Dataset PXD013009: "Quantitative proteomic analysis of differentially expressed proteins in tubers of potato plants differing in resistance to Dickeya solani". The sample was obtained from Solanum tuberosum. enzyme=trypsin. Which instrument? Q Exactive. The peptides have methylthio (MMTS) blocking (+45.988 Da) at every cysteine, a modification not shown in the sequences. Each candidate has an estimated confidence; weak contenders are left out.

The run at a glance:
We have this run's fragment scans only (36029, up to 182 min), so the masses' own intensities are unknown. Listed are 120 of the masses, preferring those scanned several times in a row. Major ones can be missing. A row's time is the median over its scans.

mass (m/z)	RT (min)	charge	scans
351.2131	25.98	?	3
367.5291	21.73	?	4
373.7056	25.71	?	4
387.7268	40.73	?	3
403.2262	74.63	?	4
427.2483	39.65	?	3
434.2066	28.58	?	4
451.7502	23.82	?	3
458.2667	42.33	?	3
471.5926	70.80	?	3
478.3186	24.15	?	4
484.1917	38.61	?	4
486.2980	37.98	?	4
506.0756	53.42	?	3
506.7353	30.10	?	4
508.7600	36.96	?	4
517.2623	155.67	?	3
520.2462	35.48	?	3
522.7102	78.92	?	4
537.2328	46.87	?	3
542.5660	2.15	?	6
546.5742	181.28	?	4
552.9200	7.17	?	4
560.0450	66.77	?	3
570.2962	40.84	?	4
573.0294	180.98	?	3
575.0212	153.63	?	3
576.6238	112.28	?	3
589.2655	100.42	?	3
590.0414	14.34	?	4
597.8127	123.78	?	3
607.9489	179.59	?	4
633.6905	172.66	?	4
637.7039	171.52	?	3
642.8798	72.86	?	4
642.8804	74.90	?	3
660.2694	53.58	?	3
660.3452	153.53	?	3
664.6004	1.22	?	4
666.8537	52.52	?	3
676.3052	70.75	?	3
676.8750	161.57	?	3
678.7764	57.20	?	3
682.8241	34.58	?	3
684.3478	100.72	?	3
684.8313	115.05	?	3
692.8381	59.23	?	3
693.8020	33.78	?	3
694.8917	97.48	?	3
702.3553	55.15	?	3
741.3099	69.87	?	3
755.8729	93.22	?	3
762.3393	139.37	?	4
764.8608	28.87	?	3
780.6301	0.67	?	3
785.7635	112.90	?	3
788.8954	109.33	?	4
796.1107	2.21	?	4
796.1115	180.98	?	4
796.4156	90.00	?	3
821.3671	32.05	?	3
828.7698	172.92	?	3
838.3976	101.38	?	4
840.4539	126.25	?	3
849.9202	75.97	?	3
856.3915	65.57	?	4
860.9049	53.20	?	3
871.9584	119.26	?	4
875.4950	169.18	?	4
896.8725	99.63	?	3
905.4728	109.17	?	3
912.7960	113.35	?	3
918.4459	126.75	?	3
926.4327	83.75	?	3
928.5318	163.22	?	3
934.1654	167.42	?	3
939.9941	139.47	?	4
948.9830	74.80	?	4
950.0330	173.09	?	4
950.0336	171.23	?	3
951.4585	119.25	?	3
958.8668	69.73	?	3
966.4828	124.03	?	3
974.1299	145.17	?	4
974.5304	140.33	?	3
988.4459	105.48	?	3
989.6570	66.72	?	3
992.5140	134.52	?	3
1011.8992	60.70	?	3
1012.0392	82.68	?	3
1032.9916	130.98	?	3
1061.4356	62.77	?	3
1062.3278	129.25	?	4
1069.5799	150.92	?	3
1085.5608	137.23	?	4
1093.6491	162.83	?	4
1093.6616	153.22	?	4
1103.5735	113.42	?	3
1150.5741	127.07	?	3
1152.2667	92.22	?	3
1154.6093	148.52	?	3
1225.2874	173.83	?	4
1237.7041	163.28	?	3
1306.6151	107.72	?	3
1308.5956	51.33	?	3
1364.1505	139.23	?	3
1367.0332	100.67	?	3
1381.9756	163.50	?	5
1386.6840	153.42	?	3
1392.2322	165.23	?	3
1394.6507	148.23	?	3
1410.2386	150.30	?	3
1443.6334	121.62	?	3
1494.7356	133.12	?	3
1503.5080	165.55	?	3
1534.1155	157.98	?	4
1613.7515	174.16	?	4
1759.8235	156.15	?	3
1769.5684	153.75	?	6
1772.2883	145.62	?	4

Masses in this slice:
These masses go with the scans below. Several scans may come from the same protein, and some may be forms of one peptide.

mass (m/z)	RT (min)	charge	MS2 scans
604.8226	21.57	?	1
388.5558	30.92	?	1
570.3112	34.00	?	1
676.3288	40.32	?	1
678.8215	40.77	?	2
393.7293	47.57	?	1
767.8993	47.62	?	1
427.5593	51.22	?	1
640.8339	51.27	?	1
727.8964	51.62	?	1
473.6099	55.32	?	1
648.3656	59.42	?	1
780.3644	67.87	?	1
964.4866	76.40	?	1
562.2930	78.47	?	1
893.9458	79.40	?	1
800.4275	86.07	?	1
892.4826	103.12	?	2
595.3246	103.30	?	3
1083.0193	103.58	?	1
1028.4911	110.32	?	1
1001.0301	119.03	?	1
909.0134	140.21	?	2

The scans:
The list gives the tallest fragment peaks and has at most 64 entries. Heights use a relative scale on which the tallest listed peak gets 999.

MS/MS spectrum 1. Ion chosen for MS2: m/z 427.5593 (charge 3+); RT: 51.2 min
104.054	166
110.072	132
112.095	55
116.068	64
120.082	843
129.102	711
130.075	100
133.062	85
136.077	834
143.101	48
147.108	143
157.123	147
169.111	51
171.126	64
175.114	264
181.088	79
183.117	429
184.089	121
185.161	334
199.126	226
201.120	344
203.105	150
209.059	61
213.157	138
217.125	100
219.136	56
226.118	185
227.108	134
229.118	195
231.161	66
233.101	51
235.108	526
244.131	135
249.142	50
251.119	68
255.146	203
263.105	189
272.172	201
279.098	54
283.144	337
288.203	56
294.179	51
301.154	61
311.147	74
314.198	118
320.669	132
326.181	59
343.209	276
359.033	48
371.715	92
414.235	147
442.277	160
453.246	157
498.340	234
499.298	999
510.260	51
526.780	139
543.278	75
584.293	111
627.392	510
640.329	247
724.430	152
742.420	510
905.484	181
Ion assignments: 272.172 -> y2+ +PR | 343.209 -> y3+ +A | 442.277 -> y4+ +V | 499.298 -> y5+ +G | 627.392 -> y6+ +K | 314.198 -> y6++ | 742.420 -> y7+ +D | 371.715 -> y7++ | 905.484 -> y8+ +Y | 453.246 -> y8++ | 526.780 -> y9++ +F | 584.293 -> y10++ +D | 229.118 -> b2+ +LD | 255.146 -> y2-NH3+ | 326.181 -> y3-NH3+ | 201.120 -> a2+ | 244.131 -> DK internal | 279.098 -> YD internal | 120.082 -> imm. F | 136.077 -> imm. Y
Match: LDFYDKGVAPR
Posterior probability: 99%
Lower-ranked matches: none close
From: Nucleolar protein 56 (LOC102580709, M0ZSJ5)

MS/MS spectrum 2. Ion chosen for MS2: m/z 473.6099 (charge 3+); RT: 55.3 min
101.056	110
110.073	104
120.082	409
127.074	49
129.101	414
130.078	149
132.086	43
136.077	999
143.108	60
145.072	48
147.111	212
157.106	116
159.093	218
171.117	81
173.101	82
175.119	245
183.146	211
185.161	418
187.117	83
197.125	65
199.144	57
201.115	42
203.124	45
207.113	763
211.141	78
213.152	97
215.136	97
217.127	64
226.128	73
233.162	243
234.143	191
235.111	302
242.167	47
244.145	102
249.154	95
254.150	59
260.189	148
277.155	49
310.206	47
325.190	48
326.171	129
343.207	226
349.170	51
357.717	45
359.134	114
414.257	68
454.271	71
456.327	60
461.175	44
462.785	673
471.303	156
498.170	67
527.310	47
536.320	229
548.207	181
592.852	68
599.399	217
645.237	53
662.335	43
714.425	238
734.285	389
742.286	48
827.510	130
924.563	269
Ion assignments: 175.119 -> y1+ +R | 343.207 -> y3+ +PA | 471.303 -> y4+ +K | 599.399 -> y5+ +K | 714.425 -> y6+ +D | 357.717 -> y6++ | 827.510 -> y7+ +L | 414.257 -> y7++ | 924.563 -> y8+ +P | 462.785 -> y8++ | 536.320 -> y9++ +F | 235.111 -> b2+ +AY | 527.310 -> y9-H2O++ | 207.113 -> a2+ | 277.155 -> YL internal | 326.171 -> PLD internal | 120.082 -> imm. F | 136.077 -> imm. Y
Match: AYLFPLDKKPAR
Posterior probability: 99%
Lower-ranked matches: none close
From: monodehydroascorbate reductase (NADH) (KY290_035469, A0ABQ7U7V3)

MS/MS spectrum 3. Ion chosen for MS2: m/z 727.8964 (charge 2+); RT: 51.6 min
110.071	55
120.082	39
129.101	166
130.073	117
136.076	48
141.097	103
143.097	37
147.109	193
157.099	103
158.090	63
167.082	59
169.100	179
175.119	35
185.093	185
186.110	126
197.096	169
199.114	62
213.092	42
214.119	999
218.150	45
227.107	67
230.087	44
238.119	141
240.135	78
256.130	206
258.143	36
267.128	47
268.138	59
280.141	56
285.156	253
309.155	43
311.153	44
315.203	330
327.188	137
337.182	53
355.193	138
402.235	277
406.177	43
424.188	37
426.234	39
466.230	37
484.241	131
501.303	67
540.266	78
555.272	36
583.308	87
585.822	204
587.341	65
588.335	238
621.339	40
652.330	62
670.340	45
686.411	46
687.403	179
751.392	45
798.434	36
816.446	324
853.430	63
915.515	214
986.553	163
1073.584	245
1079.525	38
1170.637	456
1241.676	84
Ion assignments: 218.150 -> y2+ +AK | 315.203 -> y3+ +P | 402.235 -> y4+ +S | 501.303 -> y5+ +V | 588.335 -> y6+ +S | 687.403 -> y7+ +V | 816.446 -> y8+ +E | 915.515 -> y9+ +V | 986.553 -> y10+ +A | 1073.584 -> y11+ +S | 1170.637 -> y12+ +P | 585.822 -> y12++ | 1241.676 -> y13+ +A | 621.339 -> y13++ | 214.119 -> b2+ +VN | 285.156 -> b3+ +A | 129.101 -> y1-H2O+ | 798.434 -> y8-H2O+ | 157.099 -> PS-CO internal | 167.082 -> PS-H2O internal | 185.093 -> PS internal | 238.119 -> APS-H2O internal | 240.135 -> SAV-H2O internal | 256.130 -> APS internal | 258.143 -> SAV internal | 484.241 -> PSAVE internal | 583.308 -> PSAVEV internal
Match: VNAPSAVEVSVSPAK
Posterior probability: 99%
Lower-ranked matches: none close
From: Subtilase family protein (LOC102595687, M1A1D2)

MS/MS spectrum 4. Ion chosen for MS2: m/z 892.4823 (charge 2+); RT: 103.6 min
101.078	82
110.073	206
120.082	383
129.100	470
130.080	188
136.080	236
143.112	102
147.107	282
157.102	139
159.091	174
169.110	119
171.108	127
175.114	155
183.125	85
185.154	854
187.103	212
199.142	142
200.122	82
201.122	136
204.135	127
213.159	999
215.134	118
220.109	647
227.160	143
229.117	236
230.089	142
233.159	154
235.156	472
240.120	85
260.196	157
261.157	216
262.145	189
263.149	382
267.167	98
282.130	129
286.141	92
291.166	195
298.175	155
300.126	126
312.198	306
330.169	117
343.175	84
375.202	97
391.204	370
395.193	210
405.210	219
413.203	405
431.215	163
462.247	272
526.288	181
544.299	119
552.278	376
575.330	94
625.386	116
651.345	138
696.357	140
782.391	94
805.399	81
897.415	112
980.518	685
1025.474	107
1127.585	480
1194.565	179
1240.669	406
Ion assignments: 625.386 -> y5+ | 980.518 -> y8+ +PEE | 1127.585 -> y9+ +F | 1240.669 -> y10+ +I | 229.117 -> b2+ +LD | 330.169 -> b3+ +T | 431.215 -> b4+ +T | 544.299 -> b5+ +I | 413.203 -> b4-H2O+ | 526.288 -> b5-H2O+ | 201.122 -> a2+ | 110.073 -> imm. H | 120.082 -> imm. F
Match: LDTTIIFPEEHLLSR
Posterior probability: 99%
Lower-ranked matches: none close
From: monodehydroascorbate reductase (NADH) (KY290_035469, A0ABQ7U7V3)

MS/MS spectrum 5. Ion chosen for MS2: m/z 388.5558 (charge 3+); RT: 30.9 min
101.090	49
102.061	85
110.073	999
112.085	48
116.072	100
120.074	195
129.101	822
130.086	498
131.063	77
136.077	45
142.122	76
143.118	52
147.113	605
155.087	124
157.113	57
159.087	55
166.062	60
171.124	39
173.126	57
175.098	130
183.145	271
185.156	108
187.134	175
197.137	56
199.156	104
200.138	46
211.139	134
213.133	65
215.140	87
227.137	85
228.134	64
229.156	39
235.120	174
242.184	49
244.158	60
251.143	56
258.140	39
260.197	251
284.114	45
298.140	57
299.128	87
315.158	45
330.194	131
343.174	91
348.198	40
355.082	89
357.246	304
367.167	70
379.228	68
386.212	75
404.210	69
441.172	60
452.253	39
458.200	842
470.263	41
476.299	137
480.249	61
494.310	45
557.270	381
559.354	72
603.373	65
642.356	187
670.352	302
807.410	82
Ion assignments: 147.113 -> y1+ +K | 260.197 -> y2+ +L | 357.246 -> y3+ +P | 494.310 -> y4+ +H | 343.174 -> b3+ +RGE | 458.200 -> b4+ +D | 557.270 -> b5+ +V | 670.352 -> b6+ +I | 807.410 -> b7+ +H | 404.210 -> b7++ | 129.101 -> y1-H2O+ | 130.086 -> y1-NH3+ | 476.299 -> y4-H2O+ | 441.172 -> b4-NH3+ | 642.356 -> a6+ | 235.120 -> HP internal | 110.073 -> imm. H
Match: RGEDVIHPLK
Posterior probability: 99%
Lower-ranked matches: none close
From: Uncharacterized protein (KY290_007291, A0ABQ7W5K6)

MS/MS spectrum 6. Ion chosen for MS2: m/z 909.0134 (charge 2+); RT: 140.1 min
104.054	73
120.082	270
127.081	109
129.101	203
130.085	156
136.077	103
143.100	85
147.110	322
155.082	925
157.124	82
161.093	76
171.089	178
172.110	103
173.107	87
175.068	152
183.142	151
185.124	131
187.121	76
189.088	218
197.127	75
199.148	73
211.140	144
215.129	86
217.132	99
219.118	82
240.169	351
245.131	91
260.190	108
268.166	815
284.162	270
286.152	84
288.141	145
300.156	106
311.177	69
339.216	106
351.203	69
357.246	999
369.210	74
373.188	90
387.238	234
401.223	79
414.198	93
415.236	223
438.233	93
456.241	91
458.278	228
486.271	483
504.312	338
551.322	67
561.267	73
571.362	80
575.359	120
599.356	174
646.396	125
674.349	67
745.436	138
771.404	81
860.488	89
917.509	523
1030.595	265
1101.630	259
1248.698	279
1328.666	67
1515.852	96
Ion assignments: 357.246 -> y3+ +PLK | 504.312 -> y4+ +F | 575.359 -> y5+ +A | 646.396 -> y6+ +A | 860.488 -> y8+ +DV | 917.509 -> y9+ +G | 1030.595 -> y10+ +I | 1101.630 -> y11+ +A | 551.322 -> y11++ | 1248.698 -> y12+ +F | 1515.852 -> y15+ +PGI | 189.088 -> b2+ +TS | 456.241 -> b5+ +IPG | 129.101 -> y1-H2O+ | 130.085 -> y1-NH3+ | 284.162 -> b3-H2O+ | 438.233 -> b5-H2O+ | 161.093 -> a2+ | 268.166 -> IPG internal | 415.236 -> PGIF internal | 486.271 -> PGIFA internal | 599.356 -> PGIFAI internal | 120.082 -> imm. F
Match: TSIPGIFAIGDVAAFPLK
Posterior probability: 99%
Lower-ranked matches: none close
From: monodehydroascorbate reductase (NADH) (KY290_035469, A0ABQ7U7V3)

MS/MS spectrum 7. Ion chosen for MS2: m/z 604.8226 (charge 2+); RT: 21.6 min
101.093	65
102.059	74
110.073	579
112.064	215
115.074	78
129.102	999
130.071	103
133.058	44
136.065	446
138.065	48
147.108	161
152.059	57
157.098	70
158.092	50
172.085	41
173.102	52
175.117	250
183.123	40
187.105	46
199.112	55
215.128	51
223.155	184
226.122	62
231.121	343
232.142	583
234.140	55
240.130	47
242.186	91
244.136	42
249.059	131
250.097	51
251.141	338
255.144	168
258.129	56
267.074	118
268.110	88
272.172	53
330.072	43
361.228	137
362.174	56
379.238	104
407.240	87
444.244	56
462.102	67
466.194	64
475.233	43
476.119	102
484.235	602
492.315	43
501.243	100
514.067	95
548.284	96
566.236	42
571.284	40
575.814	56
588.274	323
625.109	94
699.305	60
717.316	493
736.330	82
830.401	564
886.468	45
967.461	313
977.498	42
Ion assignments: 175.117 -> y1+ +R | 232.142 -> y2+ +G | 501.243 -> y5+ +GPD | 588.274 -> y6+ +S | 717.316 -> y7+ +E | 830.401 -> y8+ +L | 967.461 -> y9+ +H | 484.235 -> y9++ | 548.284 -> y10++ +K | 242.186 -> b2+ +IK | 977.498 -> b9+ | 158.092 -> y1-NH3+ | 699.305 -> y7-H2O+ | 475.233 -> y9-H2O++ | 110.073 -> imm. H
Match: IKHLESGPDGR
Posterior probability: 99%
Lower-ranked matches: none close
From: monodehydroascorbate reductase (NADH) (KY290_035469, A0ABQ7U7V3)

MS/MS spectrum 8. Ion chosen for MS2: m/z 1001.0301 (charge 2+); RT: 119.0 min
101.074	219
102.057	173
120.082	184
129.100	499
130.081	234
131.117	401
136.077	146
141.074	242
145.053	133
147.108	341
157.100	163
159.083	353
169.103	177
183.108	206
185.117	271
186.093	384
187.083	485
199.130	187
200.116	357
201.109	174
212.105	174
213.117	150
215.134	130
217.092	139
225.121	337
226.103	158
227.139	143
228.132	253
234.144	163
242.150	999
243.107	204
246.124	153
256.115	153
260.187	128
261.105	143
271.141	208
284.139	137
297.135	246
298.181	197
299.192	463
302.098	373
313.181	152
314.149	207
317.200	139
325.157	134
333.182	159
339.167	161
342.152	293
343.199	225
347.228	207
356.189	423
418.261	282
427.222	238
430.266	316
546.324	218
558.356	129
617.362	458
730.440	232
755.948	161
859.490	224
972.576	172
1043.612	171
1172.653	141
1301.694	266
Ion assignments: 347.228 -> y3+ +SLK | 418.261 -> y4+ +A | 546.324 -> y5+ +Q | 617.362 -> y6+ +A | 730.440 -> y7+ +I | 859.490 -> y8+ +E | 972.576 -> y9+ +L | 1043.612 -> y10+ +A | 1172.653 -> y11+ +E | 1301.694 -> y12+ +E | 242.150 -> b2+ +LQ | 356.189 -> b3+ +N | 427.222 -> b4+ +A | 225.121 -> b2-NH3+ | 339.167 -> b3-NH3+ | 271.141 -> AQA internal
Match: LQNASSVEEALEIAQASLK
Posterior probability: 99%
Lower-ranked matches: none close
From: monodehydroascorbate reductase (NADH) (KY290_035469, A0ABQ7U7V3)

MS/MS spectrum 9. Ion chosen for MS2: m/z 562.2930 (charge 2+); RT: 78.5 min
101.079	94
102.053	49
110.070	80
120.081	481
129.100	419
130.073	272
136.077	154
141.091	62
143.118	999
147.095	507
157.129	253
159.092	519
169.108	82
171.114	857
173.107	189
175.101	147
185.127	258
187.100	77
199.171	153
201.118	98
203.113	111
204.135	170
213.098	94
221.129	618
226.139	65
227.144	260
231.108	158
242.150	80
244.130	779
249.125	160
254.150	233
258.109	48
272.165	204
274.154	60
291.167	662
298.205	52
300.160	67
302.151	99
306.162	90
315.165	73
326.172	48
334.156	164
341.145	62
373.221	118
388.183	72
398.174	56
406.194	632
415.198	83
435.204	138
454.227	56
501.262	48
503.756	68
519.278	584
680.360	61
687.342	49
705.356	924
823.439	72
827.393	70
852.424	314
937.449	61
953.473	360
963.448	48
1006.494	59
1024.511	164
Ion assignments: 204.135 -> y2+ +GK | 291.167 -> y3+ +S | 406.194 -> y4+ +D | 519.278 -> y5+ +I | 705.356 -> y6+ +W | 852.424 -> y7+ +F | 953.473 -> y8+ +T | 1024.511 -> y9+ +A | 171.114 -> b2+ +VA | 272.165 -> b3+ +T | 388.183 -> y4-H2O+ | 501.262 -> y5-H2O+ | 687.342 -> y6-H2O+ | 1006.494 -> y9-H2O+ | 503.756 -> y9-H2O++ | 254.150 -> b3-H2O+ | 143.118 -> a2+ | 221.129 -> TF-CO internal | 249.125 -> TF internal | 306.162 -> FW-CO internal | 334.156 -> FW internal | 415.198 -> WID internal | 435.204 -> TFW internal | 120.081 -> imm. F | 159.092 -> imm. W
Match: VATFWIDSGK
Posterior probability: 99%
Lower-ranked matches: none close
From: monodehydroascorbate reductase (NADH) (KY290_035469, A0ABQ7U7V3)

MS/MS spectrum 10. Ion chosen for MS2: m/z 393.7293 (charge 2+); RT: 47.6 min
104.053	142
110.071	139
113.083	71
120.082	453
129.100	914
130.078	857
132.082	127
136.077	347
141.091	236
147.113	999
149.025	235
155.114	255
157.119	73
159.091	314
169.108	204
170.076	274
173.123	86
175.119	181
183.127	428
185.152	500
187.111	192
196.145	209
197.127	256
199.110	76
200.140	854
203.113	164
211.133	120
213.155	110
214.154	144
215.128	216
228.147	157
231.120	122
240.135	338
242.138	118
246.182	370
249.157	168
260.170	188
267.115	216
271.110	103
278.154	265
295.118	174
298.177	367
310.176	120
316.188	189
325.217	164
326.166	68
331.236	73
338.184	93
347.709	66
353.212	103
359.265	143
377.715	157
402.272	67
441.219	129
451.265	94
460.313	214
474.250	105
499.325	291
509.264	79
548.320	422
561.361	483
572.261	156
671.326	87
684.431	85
Ion assignments: 147.113 -> y1+ +K | 331.236 -> y3+ +AI | 402.272 -> y4+ +A | 499.325 -> y5+ +P | 159.091 -> imm. W
Match: WTPAAIK
Posterior probability: 90%
Lower-ranked matches: none close
From: Subtilase family protein (LOC102595687, M1A1D2)

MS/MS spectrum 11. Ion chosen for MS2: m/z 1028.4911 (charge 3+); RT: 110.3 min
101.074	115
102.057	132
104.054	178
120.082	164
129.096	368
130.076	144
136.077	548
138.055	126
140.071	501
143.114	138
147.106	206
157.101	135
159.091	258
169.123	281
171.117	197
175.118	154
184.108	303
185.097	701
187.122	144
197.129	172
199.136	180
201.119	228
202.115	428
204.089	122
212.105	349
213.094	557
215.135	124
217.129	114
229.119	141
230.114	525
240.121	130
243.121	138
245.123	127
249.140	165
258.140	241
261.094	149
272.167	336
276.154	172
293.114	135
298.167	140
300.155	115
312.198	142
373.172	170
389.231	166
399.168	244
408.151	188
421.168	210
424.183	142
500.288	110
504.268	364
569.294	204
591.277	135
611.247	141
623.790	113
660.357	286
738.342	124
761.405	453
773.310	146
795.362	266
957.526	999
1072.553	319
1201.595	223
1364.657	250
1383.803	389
Ion assignments: 276.154 -> y2+ +EK | 504.268 -> y4+ +DI | 660.357 -> y6+ +GV | 761.405 -> y7+ +T | 957.526 -> y9+ +PV | 1072.553 -> y10+ +D | 1201.595 -> y11+ +E | 1364.657 -> y12+ +Y | 230.114 -> b2+ +QT | 738.342 -> b12++ | 212.105 -> b2-H2O+ | 424.183 -> b4-H2O+ | 611.247 -> b5-NH3+ | 197.129 -> PV internal | 229.119 -> DI internal | 293.114 -> YE internal | 300.155 -> GIE internal | 373.172 -> TGVD internal | 399.168 -> PDW internal | 569.294 -> PVTGVD internal | 102.057 -> imm. E | 104.054 -> imm. M | 136.077 -> imm. Y | 159.091 -> imm. W
Match: QTPDWYKEQGIEMLYEDPVTGVDIEK
Posterior probability: 90%
Lower-ranked matches: none close
From: monodehydroascorbate reductase (NADH) (KY290_035469, A0ABQ7U7V3)

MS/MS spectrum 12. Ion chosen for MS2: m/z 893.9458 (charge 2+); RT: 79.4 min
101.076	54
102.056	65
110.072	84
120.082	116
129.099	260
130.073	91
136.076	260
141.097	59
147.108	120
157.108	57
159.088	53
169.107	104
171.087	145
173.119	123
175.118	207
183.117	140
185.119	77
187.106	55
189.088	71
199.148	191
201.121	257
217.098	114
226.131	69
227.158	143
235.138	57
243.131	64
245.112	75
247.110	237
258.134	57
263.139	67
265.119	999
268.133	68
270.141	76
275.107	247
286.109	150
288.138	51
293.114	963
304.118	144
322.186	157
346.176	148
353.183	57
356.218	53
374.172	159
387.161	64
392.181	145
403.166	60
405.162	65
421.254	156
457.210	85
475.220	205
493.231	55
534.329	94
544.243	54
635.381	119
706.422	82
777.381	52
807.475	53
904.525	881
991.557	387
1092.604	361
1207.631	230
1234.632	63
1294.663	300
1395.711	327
Ion assignments: 175.118 -> y1+ +R | 322.186 -> y2+ +F | 421.254 -> y3+ +V | 635.381 -> y5+ +TI | 706.422 -> y6+ +A | 807.475 -> y7+ +T | 904.525 -> y8+ +P | 991.557 -> y9+ +S | 1092.604 -> y10+ +T | 1207.631 -> y11+ +D | 1294.663 -> y12+ +S | 1395.711 -> y13+ +T | 293.114 -> b2+ +EY | 392.181 -> b3+ +V | 493.231 -> b4+ +T | 157.108 -> y1-H2O+ | 275.107 -> b2-H2O+ | 374.172 -> b3-H2O+ | 475.220 -> b4-H2O+ | 102.056 -> a1+ | 265.119 -> a2+ | 189.088 -> TS internal | 201.121 -> VT internal | 263.139 -> YV internal | 405.162 -> TSDT internal | 120.082 -> imm. F | 136.076 -> imm. Y
Match: EYVTSDTSPTATIVFR
Posterior probability: 99%
Lower-ranked matches: none close
From: Subtilase family protein (LOC102595687, M1A1D2)

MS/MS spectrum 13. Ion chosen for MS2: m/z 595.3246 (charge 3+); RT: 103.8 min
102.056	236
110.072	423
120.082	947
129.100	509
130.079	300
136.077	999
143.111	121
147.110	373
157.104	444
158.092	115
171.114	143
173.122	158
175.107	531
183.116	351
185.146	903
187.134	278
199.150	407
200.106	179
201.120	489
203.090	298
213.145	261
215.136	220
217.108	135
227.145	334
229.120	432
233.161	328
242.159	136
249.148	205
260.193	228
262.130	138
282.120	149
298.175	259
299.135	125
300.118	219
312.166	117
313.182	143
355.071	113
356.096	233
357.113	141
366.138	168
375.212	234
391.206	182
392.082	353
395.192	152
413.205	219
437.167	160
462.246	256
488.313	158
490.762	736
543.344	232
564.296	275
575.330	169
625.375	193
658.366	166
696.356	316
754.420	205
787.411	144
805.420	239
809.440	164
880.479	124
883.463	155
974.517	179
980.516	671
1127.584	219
The same neutral mass as scan 4, at another charge and at about the same time. Recurring here: scan 4's b2+, y5+, y8+ and y9+.
Ion assignments: 625.375 -> y5+ | 754.420 -> y6+ +E | 883.463 -> y7+ +E | 980.516 -> y8+ +P | 490.762 -> y8++ | 1127.584 -> y9+ +F | 564.296 -> y9++ | 229.120 -> b2+ +LD | 805.420 -> b14++ | 158.092 -> y1-NH3+ | 413.205 -> b4-H2O+ | 201.120 -> a2+ | 102.056 -> imm. E | 110.072 -> imm. H | 120.082 -> imm. F
Match: LDTTIIFPEEHLLSR
Posterior probability: 99%
Lower-ranked matches: none close
From: monodehydroascorbate reductase (NADH) (KY290_035469, A0ABQ7U7V3)

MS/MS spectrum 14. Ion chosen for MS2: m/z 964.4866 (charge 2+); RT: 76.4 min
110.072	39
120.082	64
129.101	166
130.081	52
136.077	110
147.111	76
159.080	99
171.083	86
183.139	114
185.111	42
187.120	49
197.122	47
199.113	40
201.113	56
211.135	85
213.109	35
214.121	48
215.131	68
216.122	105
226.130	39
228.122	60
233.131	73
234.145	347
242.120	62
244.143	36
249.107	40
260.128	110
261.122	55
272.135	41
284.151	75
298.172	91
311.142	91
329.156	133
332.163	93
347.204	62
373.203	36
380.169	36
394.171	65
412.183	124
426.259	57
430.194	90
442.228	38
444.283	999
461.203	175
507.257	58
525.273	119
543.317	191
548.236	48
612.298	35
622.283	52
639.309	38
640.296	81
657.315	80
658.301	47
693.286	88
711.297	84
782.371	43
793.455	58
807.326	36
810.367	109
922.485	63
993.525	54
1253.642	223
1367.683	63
Ion assignments: 147.111 -> y1+ +K | 234.145 -> y2+ +S | 444.283 -> y4+ +PI | 793.455 -> y7+ +SYV | 922.485 -> y8+ +E | 993.525 -> y9+ +A | 1253.642 -> y11+ +PY | 1367.683 -> y12+ +N | 260.128 -> b3+ +TGT | 129.101 -> y1-H2O+ | 430.194 -> b5-H2O+ | 657.315 -> b7-H2O+ | 658.301 -> b7-NH3+ | 332.163 -> PYA internal | 461.203 -> PYAE internal | 548.236 -> PYAES internal | 711.297 -> PYAESY internal | 136.077 -> imm. Y
Match: TGTSTLNPYAESYVPISK
Posterior probability: 99%
Lower-ranked matches: none close
From: CUE domain-containing protein (KY290_034136, A0ABQ7U464)

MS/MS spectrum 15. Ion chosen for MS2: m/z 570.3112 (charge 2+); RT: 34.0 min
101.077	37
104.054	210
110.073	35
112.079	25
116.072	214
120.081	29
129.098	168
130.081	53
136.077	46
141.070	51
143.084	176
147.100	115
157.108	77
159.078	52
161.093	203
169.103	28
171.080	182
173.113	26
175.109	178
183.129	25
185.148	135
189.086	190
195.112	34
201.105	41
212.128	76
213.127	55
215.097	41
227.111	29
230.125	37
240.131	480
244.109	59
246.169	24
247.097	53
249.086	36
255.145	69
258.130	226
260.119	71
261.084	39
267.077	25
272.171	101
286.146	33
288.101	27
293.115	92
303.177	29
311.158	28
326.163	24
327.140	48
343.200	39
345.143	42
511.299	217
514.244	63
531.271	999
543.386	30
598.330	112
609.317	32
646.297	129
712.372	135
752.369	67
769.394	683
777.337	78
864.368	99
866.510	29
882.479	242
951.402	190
Ion assignments: 272.171 -> y2+ +PR | 511.299 -> y5+ +PAA | 598.330 -> y6+ +S | 712.372 -> y7+ +N | 769.394 -> y8+ +G | 882.479 -> y9+ +I | 159.078 -> b2+ +GT | 157.108 -> y1-H2O+ | 255.145 -> y2-NH3+ | 752.369 -> y8-NH3+ | 240.131 -> b3-H2O+
Match: GTVIGNSPAAPR
Posterior probability: 99%
Lower-ranked matches: none close
From: Subtilase family protein (LOC102595687, M1A1D2)
Likely co-fragmented peptide: STSSMDPMQR [z=2] - 189.086 -> b2+ | 303.177 -> y2+ | 531.271 -> y4+ | 646.297 -> y5+ | 777.337 -> y6+ | 864.368 -> y7+ | 951.402 -> y8+

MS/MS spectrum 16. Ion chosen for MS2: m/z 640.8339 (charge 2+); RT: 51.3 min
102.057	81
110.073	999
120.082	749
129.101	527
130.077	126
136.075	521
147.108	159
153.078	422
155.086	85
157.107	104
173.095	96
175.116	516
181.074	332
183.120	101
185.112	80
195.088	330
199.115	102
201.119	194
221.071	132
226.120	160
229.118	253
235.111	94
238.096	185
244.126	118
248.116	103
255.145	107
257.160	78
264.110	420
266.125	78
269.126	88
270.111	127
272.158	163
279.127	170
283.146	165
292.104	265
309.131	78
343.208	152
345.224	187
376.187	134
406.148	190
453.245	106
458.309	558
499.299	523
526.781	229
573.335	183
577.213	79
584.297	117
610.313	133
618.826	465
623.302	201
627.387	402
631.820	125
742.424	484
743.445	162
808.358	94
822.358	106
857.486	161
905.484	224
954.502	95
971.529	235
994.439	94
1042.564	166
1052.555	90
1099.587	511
The same neutral mass as scan 1, in a different charge state and at about the same time. Recurring here: that scan's y3+, y5+, y6+, y7+, y8+, y8++, y9++ and y10++.
Ion assignments: 175.116 -> y1+ +R | 343.208 -> y3+ +AP | 499.299 -> y5+ +GV | 627.387 -> y6+ +K | 742.424 -> y7+ +D | 905.484 -> y8+ +Y | 453.245 -> y8++ | 1052.555 -> y9+ +F | 526.781 -> y9++ | 584.297 -> y10++ +D | 229.118 -> b2+ +LD | 376.187 -> b3+ +F | 157.107 -> y1-H2O+ | 255.145 -> y2-NH3+ | 822.358 -> b7-NH3+ | 120.082 -> imm. F | 136.075 -> imm. Y
Match: LDFYDKGVAPR
Posterior probability: 99%
Lower-ranked matches: none close
From: Nucleolar protein 56 (LOC102580709, M0ZSJ5)

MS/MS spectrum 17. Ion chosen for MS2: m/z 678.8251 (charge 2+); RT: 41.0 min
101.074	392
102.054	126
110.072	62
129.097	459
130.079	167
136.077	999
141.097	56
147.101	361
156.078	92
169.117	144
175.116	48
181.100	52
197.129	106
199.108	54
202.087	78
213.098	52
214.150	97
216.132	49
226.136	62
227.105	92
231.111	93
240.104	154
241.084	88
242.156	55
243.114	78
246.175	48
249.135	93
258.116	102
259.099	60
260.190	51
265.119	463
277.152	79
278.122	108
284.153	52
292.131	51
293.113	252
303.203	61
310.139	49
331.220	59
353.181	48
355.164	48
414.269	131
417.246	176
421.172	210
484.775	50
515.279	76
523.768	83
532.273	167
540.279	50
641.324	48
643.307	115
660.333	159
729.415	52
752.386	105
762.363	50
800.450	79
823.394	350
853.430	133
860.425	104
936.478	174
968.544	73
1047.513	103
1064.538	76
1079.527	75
Ion assignments: 303.203 -> y3+ +GVK | 417.246 -> y4+ +N | 532.273 -> y5+ +D | 660.333 -> y6+ +Q | 823.394 -> y7+ +Y | 936.478 -> y8+ +L | 1064.538 -> y9+ +Q | 293.113 -> b2+ +YE | 421.172 -> b3+ +Q | 643.307 -> y6-NH3+ | 1047.513 -> y9-NH3+ | 523.768 -> y9-H2O++ | 265.119 -> a2+ | 292.131 -> YQ internal | 102.054 -> imm. E | 136.077 -> imm. Y
Match: YEQLYQDNGVK
Posterior probability: 99%
Lower-ranked matches: none close
From: monodehydroascorbate reductase (NADH) (KY290_035469, A0ABQ7U7V3)

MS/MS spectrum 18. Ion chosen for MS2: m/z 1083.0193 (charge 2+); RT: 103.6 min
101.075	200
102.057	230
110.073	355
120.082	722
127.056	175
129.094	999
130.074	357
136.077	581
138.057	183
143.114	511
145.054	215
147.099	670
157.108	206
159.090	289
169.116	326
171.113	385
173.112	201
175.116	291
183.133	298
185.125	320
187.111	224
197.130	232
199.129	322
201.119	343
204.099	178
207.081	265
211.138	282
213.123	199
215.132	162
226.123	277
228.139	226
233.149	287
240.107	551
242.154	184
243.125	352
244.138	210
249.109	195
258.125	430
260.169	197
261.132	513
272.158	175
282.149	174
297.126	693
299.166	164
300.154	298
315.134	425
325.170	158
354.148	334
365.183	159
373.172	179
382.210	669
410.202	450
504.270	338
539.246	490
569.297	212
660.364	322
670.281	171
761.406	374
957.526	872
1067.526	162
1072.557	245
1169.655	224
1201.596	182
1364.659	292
Against scan 11, this peptide measures about 918.43 Da lighter. Shared peaks include scan 11's y4+, y6+, y7+, y9+, y10+, y11+ and y12+.
Ion assignments: 504.270 -> y4+ | 660.364 -> y6+ +GV | 761.406 -> y7+ +T | 957.526 -> y9+ +PV | 1072.557 -> y10+ +D | 1201.596 -> y11+ +E | 1364.659 -> y12+ +Y | 315.134 -> b3+ +EQG | 410.202 -> b4-H2O+ | 539.246 -> b5-H2O+ | 670.281 -> b6-H2O+ | 102.057 -> a1+ | 300.154 -> GIE internal | 373.172 -> TGVD internal | 569.297 -> PVTGVD internal | 136.077 -> imm. Y
Match: EQGIEMLYEDPVTGVDIEK
Posterior probability: 90%
Lower-ranked matches: none close
From: monodehydroascorbate reductase (NADH) (KY290_035469, A0ABQ7U7V3)

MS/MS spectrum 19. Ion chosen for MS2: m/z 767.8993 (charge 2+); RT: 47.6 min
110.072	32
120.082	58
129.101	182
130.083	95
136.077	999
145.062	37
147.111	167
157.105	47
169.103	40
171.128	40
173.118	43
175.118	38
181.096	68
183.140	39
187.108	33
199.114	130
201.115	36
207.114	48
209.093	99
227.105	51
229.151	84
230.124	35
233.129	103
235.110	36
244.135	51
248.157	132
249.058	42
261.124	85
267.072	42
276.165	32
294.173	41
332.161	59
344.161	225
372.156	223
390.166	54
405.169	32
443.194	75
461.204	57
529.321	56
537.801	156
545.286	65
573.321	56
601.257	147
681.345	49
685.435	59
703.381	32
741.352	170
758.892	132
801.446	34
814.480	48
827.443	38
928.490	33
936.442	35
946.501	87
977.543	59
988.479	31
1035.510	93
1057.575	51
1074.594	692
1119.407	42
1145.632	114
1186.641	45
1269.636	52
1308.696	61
Ion assignments: 147.111 -> y1+ +K | 248.157 -> y2+ +T | 685.435 -> y6+ | 814.480 -> y7+ +E | 977.543 -> y8+ +Y | 1074.594 -> y9+ +P | 537.801 -> y9++ | 1145.632 -> y10+ +A | 573.321 -> y10++ | 1308.696 -> y11+ +Y | 703.381 -> y12++ +P | 227.105 -> b2+ +EP | 390.166 -> b3+ +Y | 461.204 -> b4+ +A | 129.101 -> y1-H2O+ | 1057.575 -> y9-NH3+ | 209.093 -> b2-H2O+ | 372.156 -> b3-H2O+ | 443.194 -> b4-H2O+ | 1269.636 -> b11-H2O+ | 758.892 -> precursor-H2O++ | 207.114 -> YA-CO internal | 233.129 -> PY-CO internal | 235.110 -> YA internal | 261.124 -> PY internal | 332.161 -> PYA internal | 136.077 -> imm. Y
Match: EPYAPYERPALTK
Posterior probability: 99%
Lower-ranked matches: none close
From: monodehydroascorbate reductase (NADH) (KY290_035469, A0ABQ7U7V3)

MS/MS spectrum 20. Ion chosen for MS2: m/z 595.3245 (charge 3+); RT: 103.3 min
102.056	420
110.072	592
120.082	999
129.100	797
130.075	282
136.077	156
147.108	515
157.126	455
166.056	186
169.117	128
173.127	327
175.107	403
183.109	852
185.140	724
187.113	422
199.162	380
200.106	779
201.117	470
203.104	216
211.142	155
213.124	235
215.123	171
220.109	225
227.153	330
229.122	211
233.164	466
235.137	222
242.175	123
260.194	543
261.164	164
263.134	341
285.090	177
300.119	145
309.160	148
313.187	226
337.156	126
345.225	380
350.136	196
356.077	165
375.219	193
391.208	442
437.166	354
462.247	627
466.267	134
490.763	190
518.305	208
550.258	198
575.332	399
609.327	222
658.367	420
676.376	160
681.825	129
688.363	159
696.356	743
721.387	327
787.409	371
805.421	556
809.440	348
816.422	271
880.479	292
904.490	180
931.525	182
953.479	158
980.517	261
The same precursor as scan 13. Recurring here: that scan's b2+, b14++, y8+ and y8++.
Ion assignments: 313.187 -> y5++ | 980.517 -> y8+ +PEE | 490.763 -> y8++ | 229.122 -> b2+ +LD | 805.421 -> b14++ | 696.356 -> b12-H2O++ | 102.056 -> imm. E | 110.072 -> imm. H | 120.082 -> imm. F
Match: LDTTIIFPEEHLLSR
Posterior probability: 85%
Lower-ranked matches: anything else, 15%
From: monodehydroascorbate reductase (NADH) (KY290_035469, A0ABQ7U7V3)

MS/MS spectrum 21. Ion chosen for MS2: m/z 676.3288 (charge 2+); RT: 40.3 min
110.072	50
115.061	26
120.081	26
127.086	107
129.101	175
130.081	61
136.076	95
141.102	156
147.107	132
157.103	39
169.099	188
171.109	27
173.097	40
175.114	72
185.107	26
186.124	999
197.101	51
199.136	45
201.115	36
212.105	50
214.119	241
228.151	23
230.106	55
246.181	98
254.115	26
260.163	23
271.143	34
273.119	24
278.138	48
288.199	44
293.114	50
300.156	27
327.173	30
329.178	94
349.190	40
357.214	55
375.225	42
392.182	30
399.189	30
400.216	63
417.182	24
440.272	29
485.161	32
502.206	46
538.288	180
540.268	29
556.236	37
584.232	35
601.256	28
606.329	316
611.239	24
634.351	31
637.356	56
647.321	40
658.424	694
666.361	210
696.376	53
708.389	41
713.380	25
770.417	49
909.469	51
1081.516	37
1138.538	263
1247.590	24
Ion assignments: 246.181 -> y2+ +VK | 375.225 -> y3+ +E | 538.288 -> y4+ +Y | 637.356 -> y5+ +V | 708.389 -> y6+ +A | 909.469 -> y8+ +SN | 1081.516 -> y10+ +GD | 1138.538 -> y11+ +G | 214.119 -> b2+ +NV | 271.143 -> b3+ +G | 129.101 -> y1-H2O+ | 357.214 -> y3-H2O+ | 254.115 -> b3-NH3+ | 186.124 -> a2+ | 273.119 -> SNA internal | 392.182 -> VYE internal | 136.076 -> imm. Y
Match: NVGGDSNAVYEVK
Posterior probability: 99%
Lower-ranked matches: none close
From: Subtilase family protein (LOC102595687, M1A1D2)

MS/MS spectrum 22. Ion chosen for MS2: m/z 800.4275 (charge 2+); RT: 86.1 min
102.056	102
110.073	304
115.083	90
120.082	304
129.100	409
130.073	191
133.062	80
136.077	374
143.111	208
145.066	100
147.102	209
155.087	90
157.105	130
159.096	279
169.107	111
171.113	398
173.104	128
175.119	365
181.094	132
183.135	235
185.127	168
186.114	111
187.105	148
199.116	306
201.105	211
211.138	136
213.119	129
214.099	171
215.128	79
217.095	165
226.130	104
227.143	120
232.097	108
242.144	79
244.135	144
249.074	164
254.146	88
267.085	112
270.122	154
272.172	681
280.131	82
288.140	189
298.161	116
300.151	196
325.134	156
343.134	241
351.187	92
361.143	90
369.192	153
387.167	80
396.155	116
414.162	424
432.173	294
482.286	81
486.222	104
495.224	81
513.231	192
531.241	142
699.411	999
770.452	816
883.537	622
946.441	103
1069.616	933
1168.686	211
Ion assignments: 175.119 -> y1+ +R | 699.411 -> y7+ | 770.452 -> y8+ +A | 883.537 -> y9+ +L | 1069.616 -> y10+ +W | 1168.686 -> y11+ +V | 432.173 -> b5+ | 531.241 -> b6+ +V | 414.162 -> b5-H2O+ | 513.231 -> b6-H2O+ | 102.056 -> imm. E
Match: SGSEAVWLAPGVTAVR
Posterior probability: 99%
Lower-ranked matches: none close
From: CUE domain-containing protein (KY290_034136, A0ABQ7U464)

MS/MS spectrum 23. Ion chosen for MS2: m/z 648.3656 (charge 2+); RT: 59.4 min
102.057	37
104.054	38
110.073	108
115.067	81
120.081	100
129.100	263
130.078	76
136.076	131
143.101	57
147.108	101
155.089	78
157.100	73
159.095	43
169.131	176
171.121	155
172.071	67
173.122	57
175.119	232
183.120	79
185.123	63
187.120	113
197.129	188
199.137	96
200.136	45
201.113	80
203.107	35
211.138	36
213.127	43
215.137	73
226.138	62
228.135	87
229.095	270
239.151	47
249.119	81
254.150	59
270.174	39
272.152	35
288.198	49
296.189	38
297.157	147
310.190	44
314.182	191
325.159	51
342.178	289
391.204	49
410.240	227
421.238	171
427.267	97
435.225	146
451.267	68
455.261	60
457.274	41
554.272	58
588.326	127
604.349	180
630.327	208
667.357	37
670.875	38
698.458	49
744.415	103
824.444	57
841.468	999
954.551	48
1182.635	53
Ion assignments: 175.119 -> y1+ +R | 451.267 -> y3+ +YI | 588.326 -> y4+ +H | 744.415 -> y6+ +GV | 841.468 -> y7+ +P | 421.238 -> y7++ | 954.551 -> y8+ +L | 1182.635 -> y11+ +GGN | 228.135 -> b3+ +IGG | 342.178 -> b4+ +N | 455.261 -> b5+ +L | 824.444 -> y7-NH3+ | 314.182 -> a4+ | 427.267 -> a5+ | 229.095 -> GGN internal | 254.150 -> PGV internal | 554.272 -> PGVHY internal | 667.357 -> PGVHYI internal | 110.073 -> imm. H | 136.076 -> imm. Y
Match: IGGNLPGVHYIR
Posterior probability: 99%
Lower-ranked matches: none close
From: monodehydroascorbate reductase (NADH) (KY290_035469, A0ABQ7U7V3)

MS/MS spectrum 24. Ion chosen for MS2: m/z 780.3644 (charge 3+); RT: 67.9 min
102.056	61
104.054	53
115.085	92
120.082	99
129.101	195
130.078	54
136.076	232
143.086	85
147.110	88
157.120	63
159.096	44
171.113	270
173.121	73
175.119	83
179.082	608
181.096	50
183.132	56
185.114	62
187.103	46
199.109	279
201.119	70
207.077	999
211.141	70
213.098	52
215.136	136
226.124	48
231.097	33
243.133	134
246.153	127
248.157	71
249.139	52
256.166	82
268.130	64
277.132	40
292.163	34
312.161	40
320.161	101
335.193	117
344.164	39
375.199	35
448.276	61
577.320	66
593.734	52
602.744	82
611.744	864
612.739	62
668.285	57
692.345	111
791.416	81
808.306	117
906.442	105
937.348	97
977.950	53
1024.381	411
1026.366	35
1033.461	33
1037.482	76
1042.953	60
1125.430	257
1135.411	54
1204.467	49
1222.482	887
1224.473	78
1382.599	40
Ion assignments: 147.110 -> y1+ +K | 248.157 -> y2+ +T | 335.193 -> y3+ +S | 448.276 -> y4+ +L | 577.320 -> y5+ +E | 692.345 -> y6+ +D | 791.416 -> y7+ +V | 906.442 -> y8+ +D | 1037.482 -> y9+ +M | 1382.599 -> y12+ +DTE | 977.950 -> y17++ | 256.166 -> b3+ +AAI | 129.101 -> y1-H2O+ | 159.096 -> y3-H2O++ | 1033.461 -> y18-H2O++ | 115.085 -> a2+ | 102.056 -> imm. E | 104.054 -> imm. M
Match: AAIETVEDKDTEMDVDELSTK
Posterior probability: 90%
Lower-ranked matches: none close
From: Nucleolar protein 56 (LOC102580709, M0ZSJ5)

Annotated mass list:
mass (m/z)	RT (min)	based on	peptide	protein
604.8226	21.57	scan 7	IKHLESGPDGR	monodehydroascorbate reductase (NADH) (A0ABQ7U7V3)
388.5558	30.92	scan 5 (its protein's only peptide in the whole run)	RGEDVIHPLK	Uncharacterized protein (A0ABQ7W5K6) (rests on one peptide)
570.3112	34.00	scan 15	GTVIGNSPAAPR	Subtilase family protein (M1A1D2)
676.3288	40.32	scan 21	NVGGDSNAVYEVK	Subtilase family protein (M1A1D2)
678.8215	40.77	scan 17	YEQLYQDNGVK	monodehydroascorbate reductase (NADH) (A0ABQ7U7V3)
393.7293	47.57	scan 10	WTPAAIK	Subtilase family protein (M1A1D2)
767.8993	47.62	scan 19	EPYAPYERPALTK	monodehydroascorbate reductase (NADH) (A0ABQ7U7V3)
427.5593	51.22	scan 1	LDFYDKGVAPR	Nucleolar protein 56 (M0ZSJ5)
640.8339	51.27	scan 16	LDFYDKGVAPR	Nucleolar protein 56 (M0ZSJ5)
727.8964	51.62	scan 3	VNAPSAVEVSVSPAK	Subtilase family protein (M1A1D2)
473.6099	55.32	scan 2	AYLFPLDKKPAR	monodehydroascorbate reductase (NADH) (A0ABQ7U7V3)
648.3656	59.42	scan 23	IGGNLPGVHYIR	monodehydroascorbate reductase (NADH) (A0ABQ7U7V3)
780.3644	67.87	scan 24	AAIETVEDKDTEMDVDELSTK	Nucleolar protein 56 (M0ZSJ5)
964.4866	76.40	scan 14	TGTSTLNPYAESYVPISK	CUE domain-containing protein (A0ABQ7U464)
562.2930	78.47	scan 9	VATFWIDSGK	monodehydroascorbate reductase (NADH) (A0ABQ7U7V3)
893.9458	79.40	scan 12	EYVTSDTSPTATIVFR	Subtilase family protein (M1A1D2)
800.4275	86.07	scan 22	SGSEAVWLAPGVTAVR	CUE domain-containing protein (A0ABQ7U464)
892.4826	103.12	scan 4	LDTTIIFPEEHLLSR	monodehydroascorbate reductase (NADH) (A0ABQ7U7V3)
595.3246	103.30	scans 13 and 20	LDTTIIFPEEHLLSR	monodehydroascorbate reductase (NADH) (A0ABQ7U7V3)
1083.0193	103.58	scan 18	EQGIEMLYEDPVTGVDIEK	monodehydroascorbate reductase (NADH) (A0ABQ7U7V3)
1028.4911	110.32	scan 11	QTPDWYKEQGIEMLYEDPVTGVDIEK	monodehydroascorbate reductase (NADH) (A0ABQ7U7V3)
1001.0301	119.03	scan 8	LQNASSVEEALEIAQASLK	monodehydroascorbate reductase (NADH) (A0ABQ7U7V3)
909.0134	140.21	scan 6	TSIPGIFAIGDVAAFPLK	monodehydroascorbate reductase (NADH) (A0ABQ7U7V3)

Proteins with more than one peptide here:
- Scans 1, 16 and 24: 2 peptides of Nucleolar protein 56 (LOC102580709, M0ZSJ5). These scans cover residues 408-418 and 426-446 of its 553 residues.
- Scans 2, 4, 6, 7, 8, 9, 11, 13, 17, 18, 19, 20 and 23: 11 peptides of monodehydroascorbate reductase (NADH) (KY290_035469, A0ABQ7U7V3). These scans cover residues 86-110, 125-150, 181-192, 231-245, 255-265, 272-282, 332-349, 424-433 and 465-483 of its 488 residues.
- Scans 3, 10, 12, 15 and 21: 5 peptides of Subtilase family protein (LOC102595687, M1A1D2). These scans cover residues 461-488, 565-571 and 688-715 of its 776 residues.
- Scans 14 and 22: 2 peptides of CUE domain-containing protein (KY290_034136, A0ABQ7U464). These scans cover residues 30-47 and 65-80 of its 217 residues.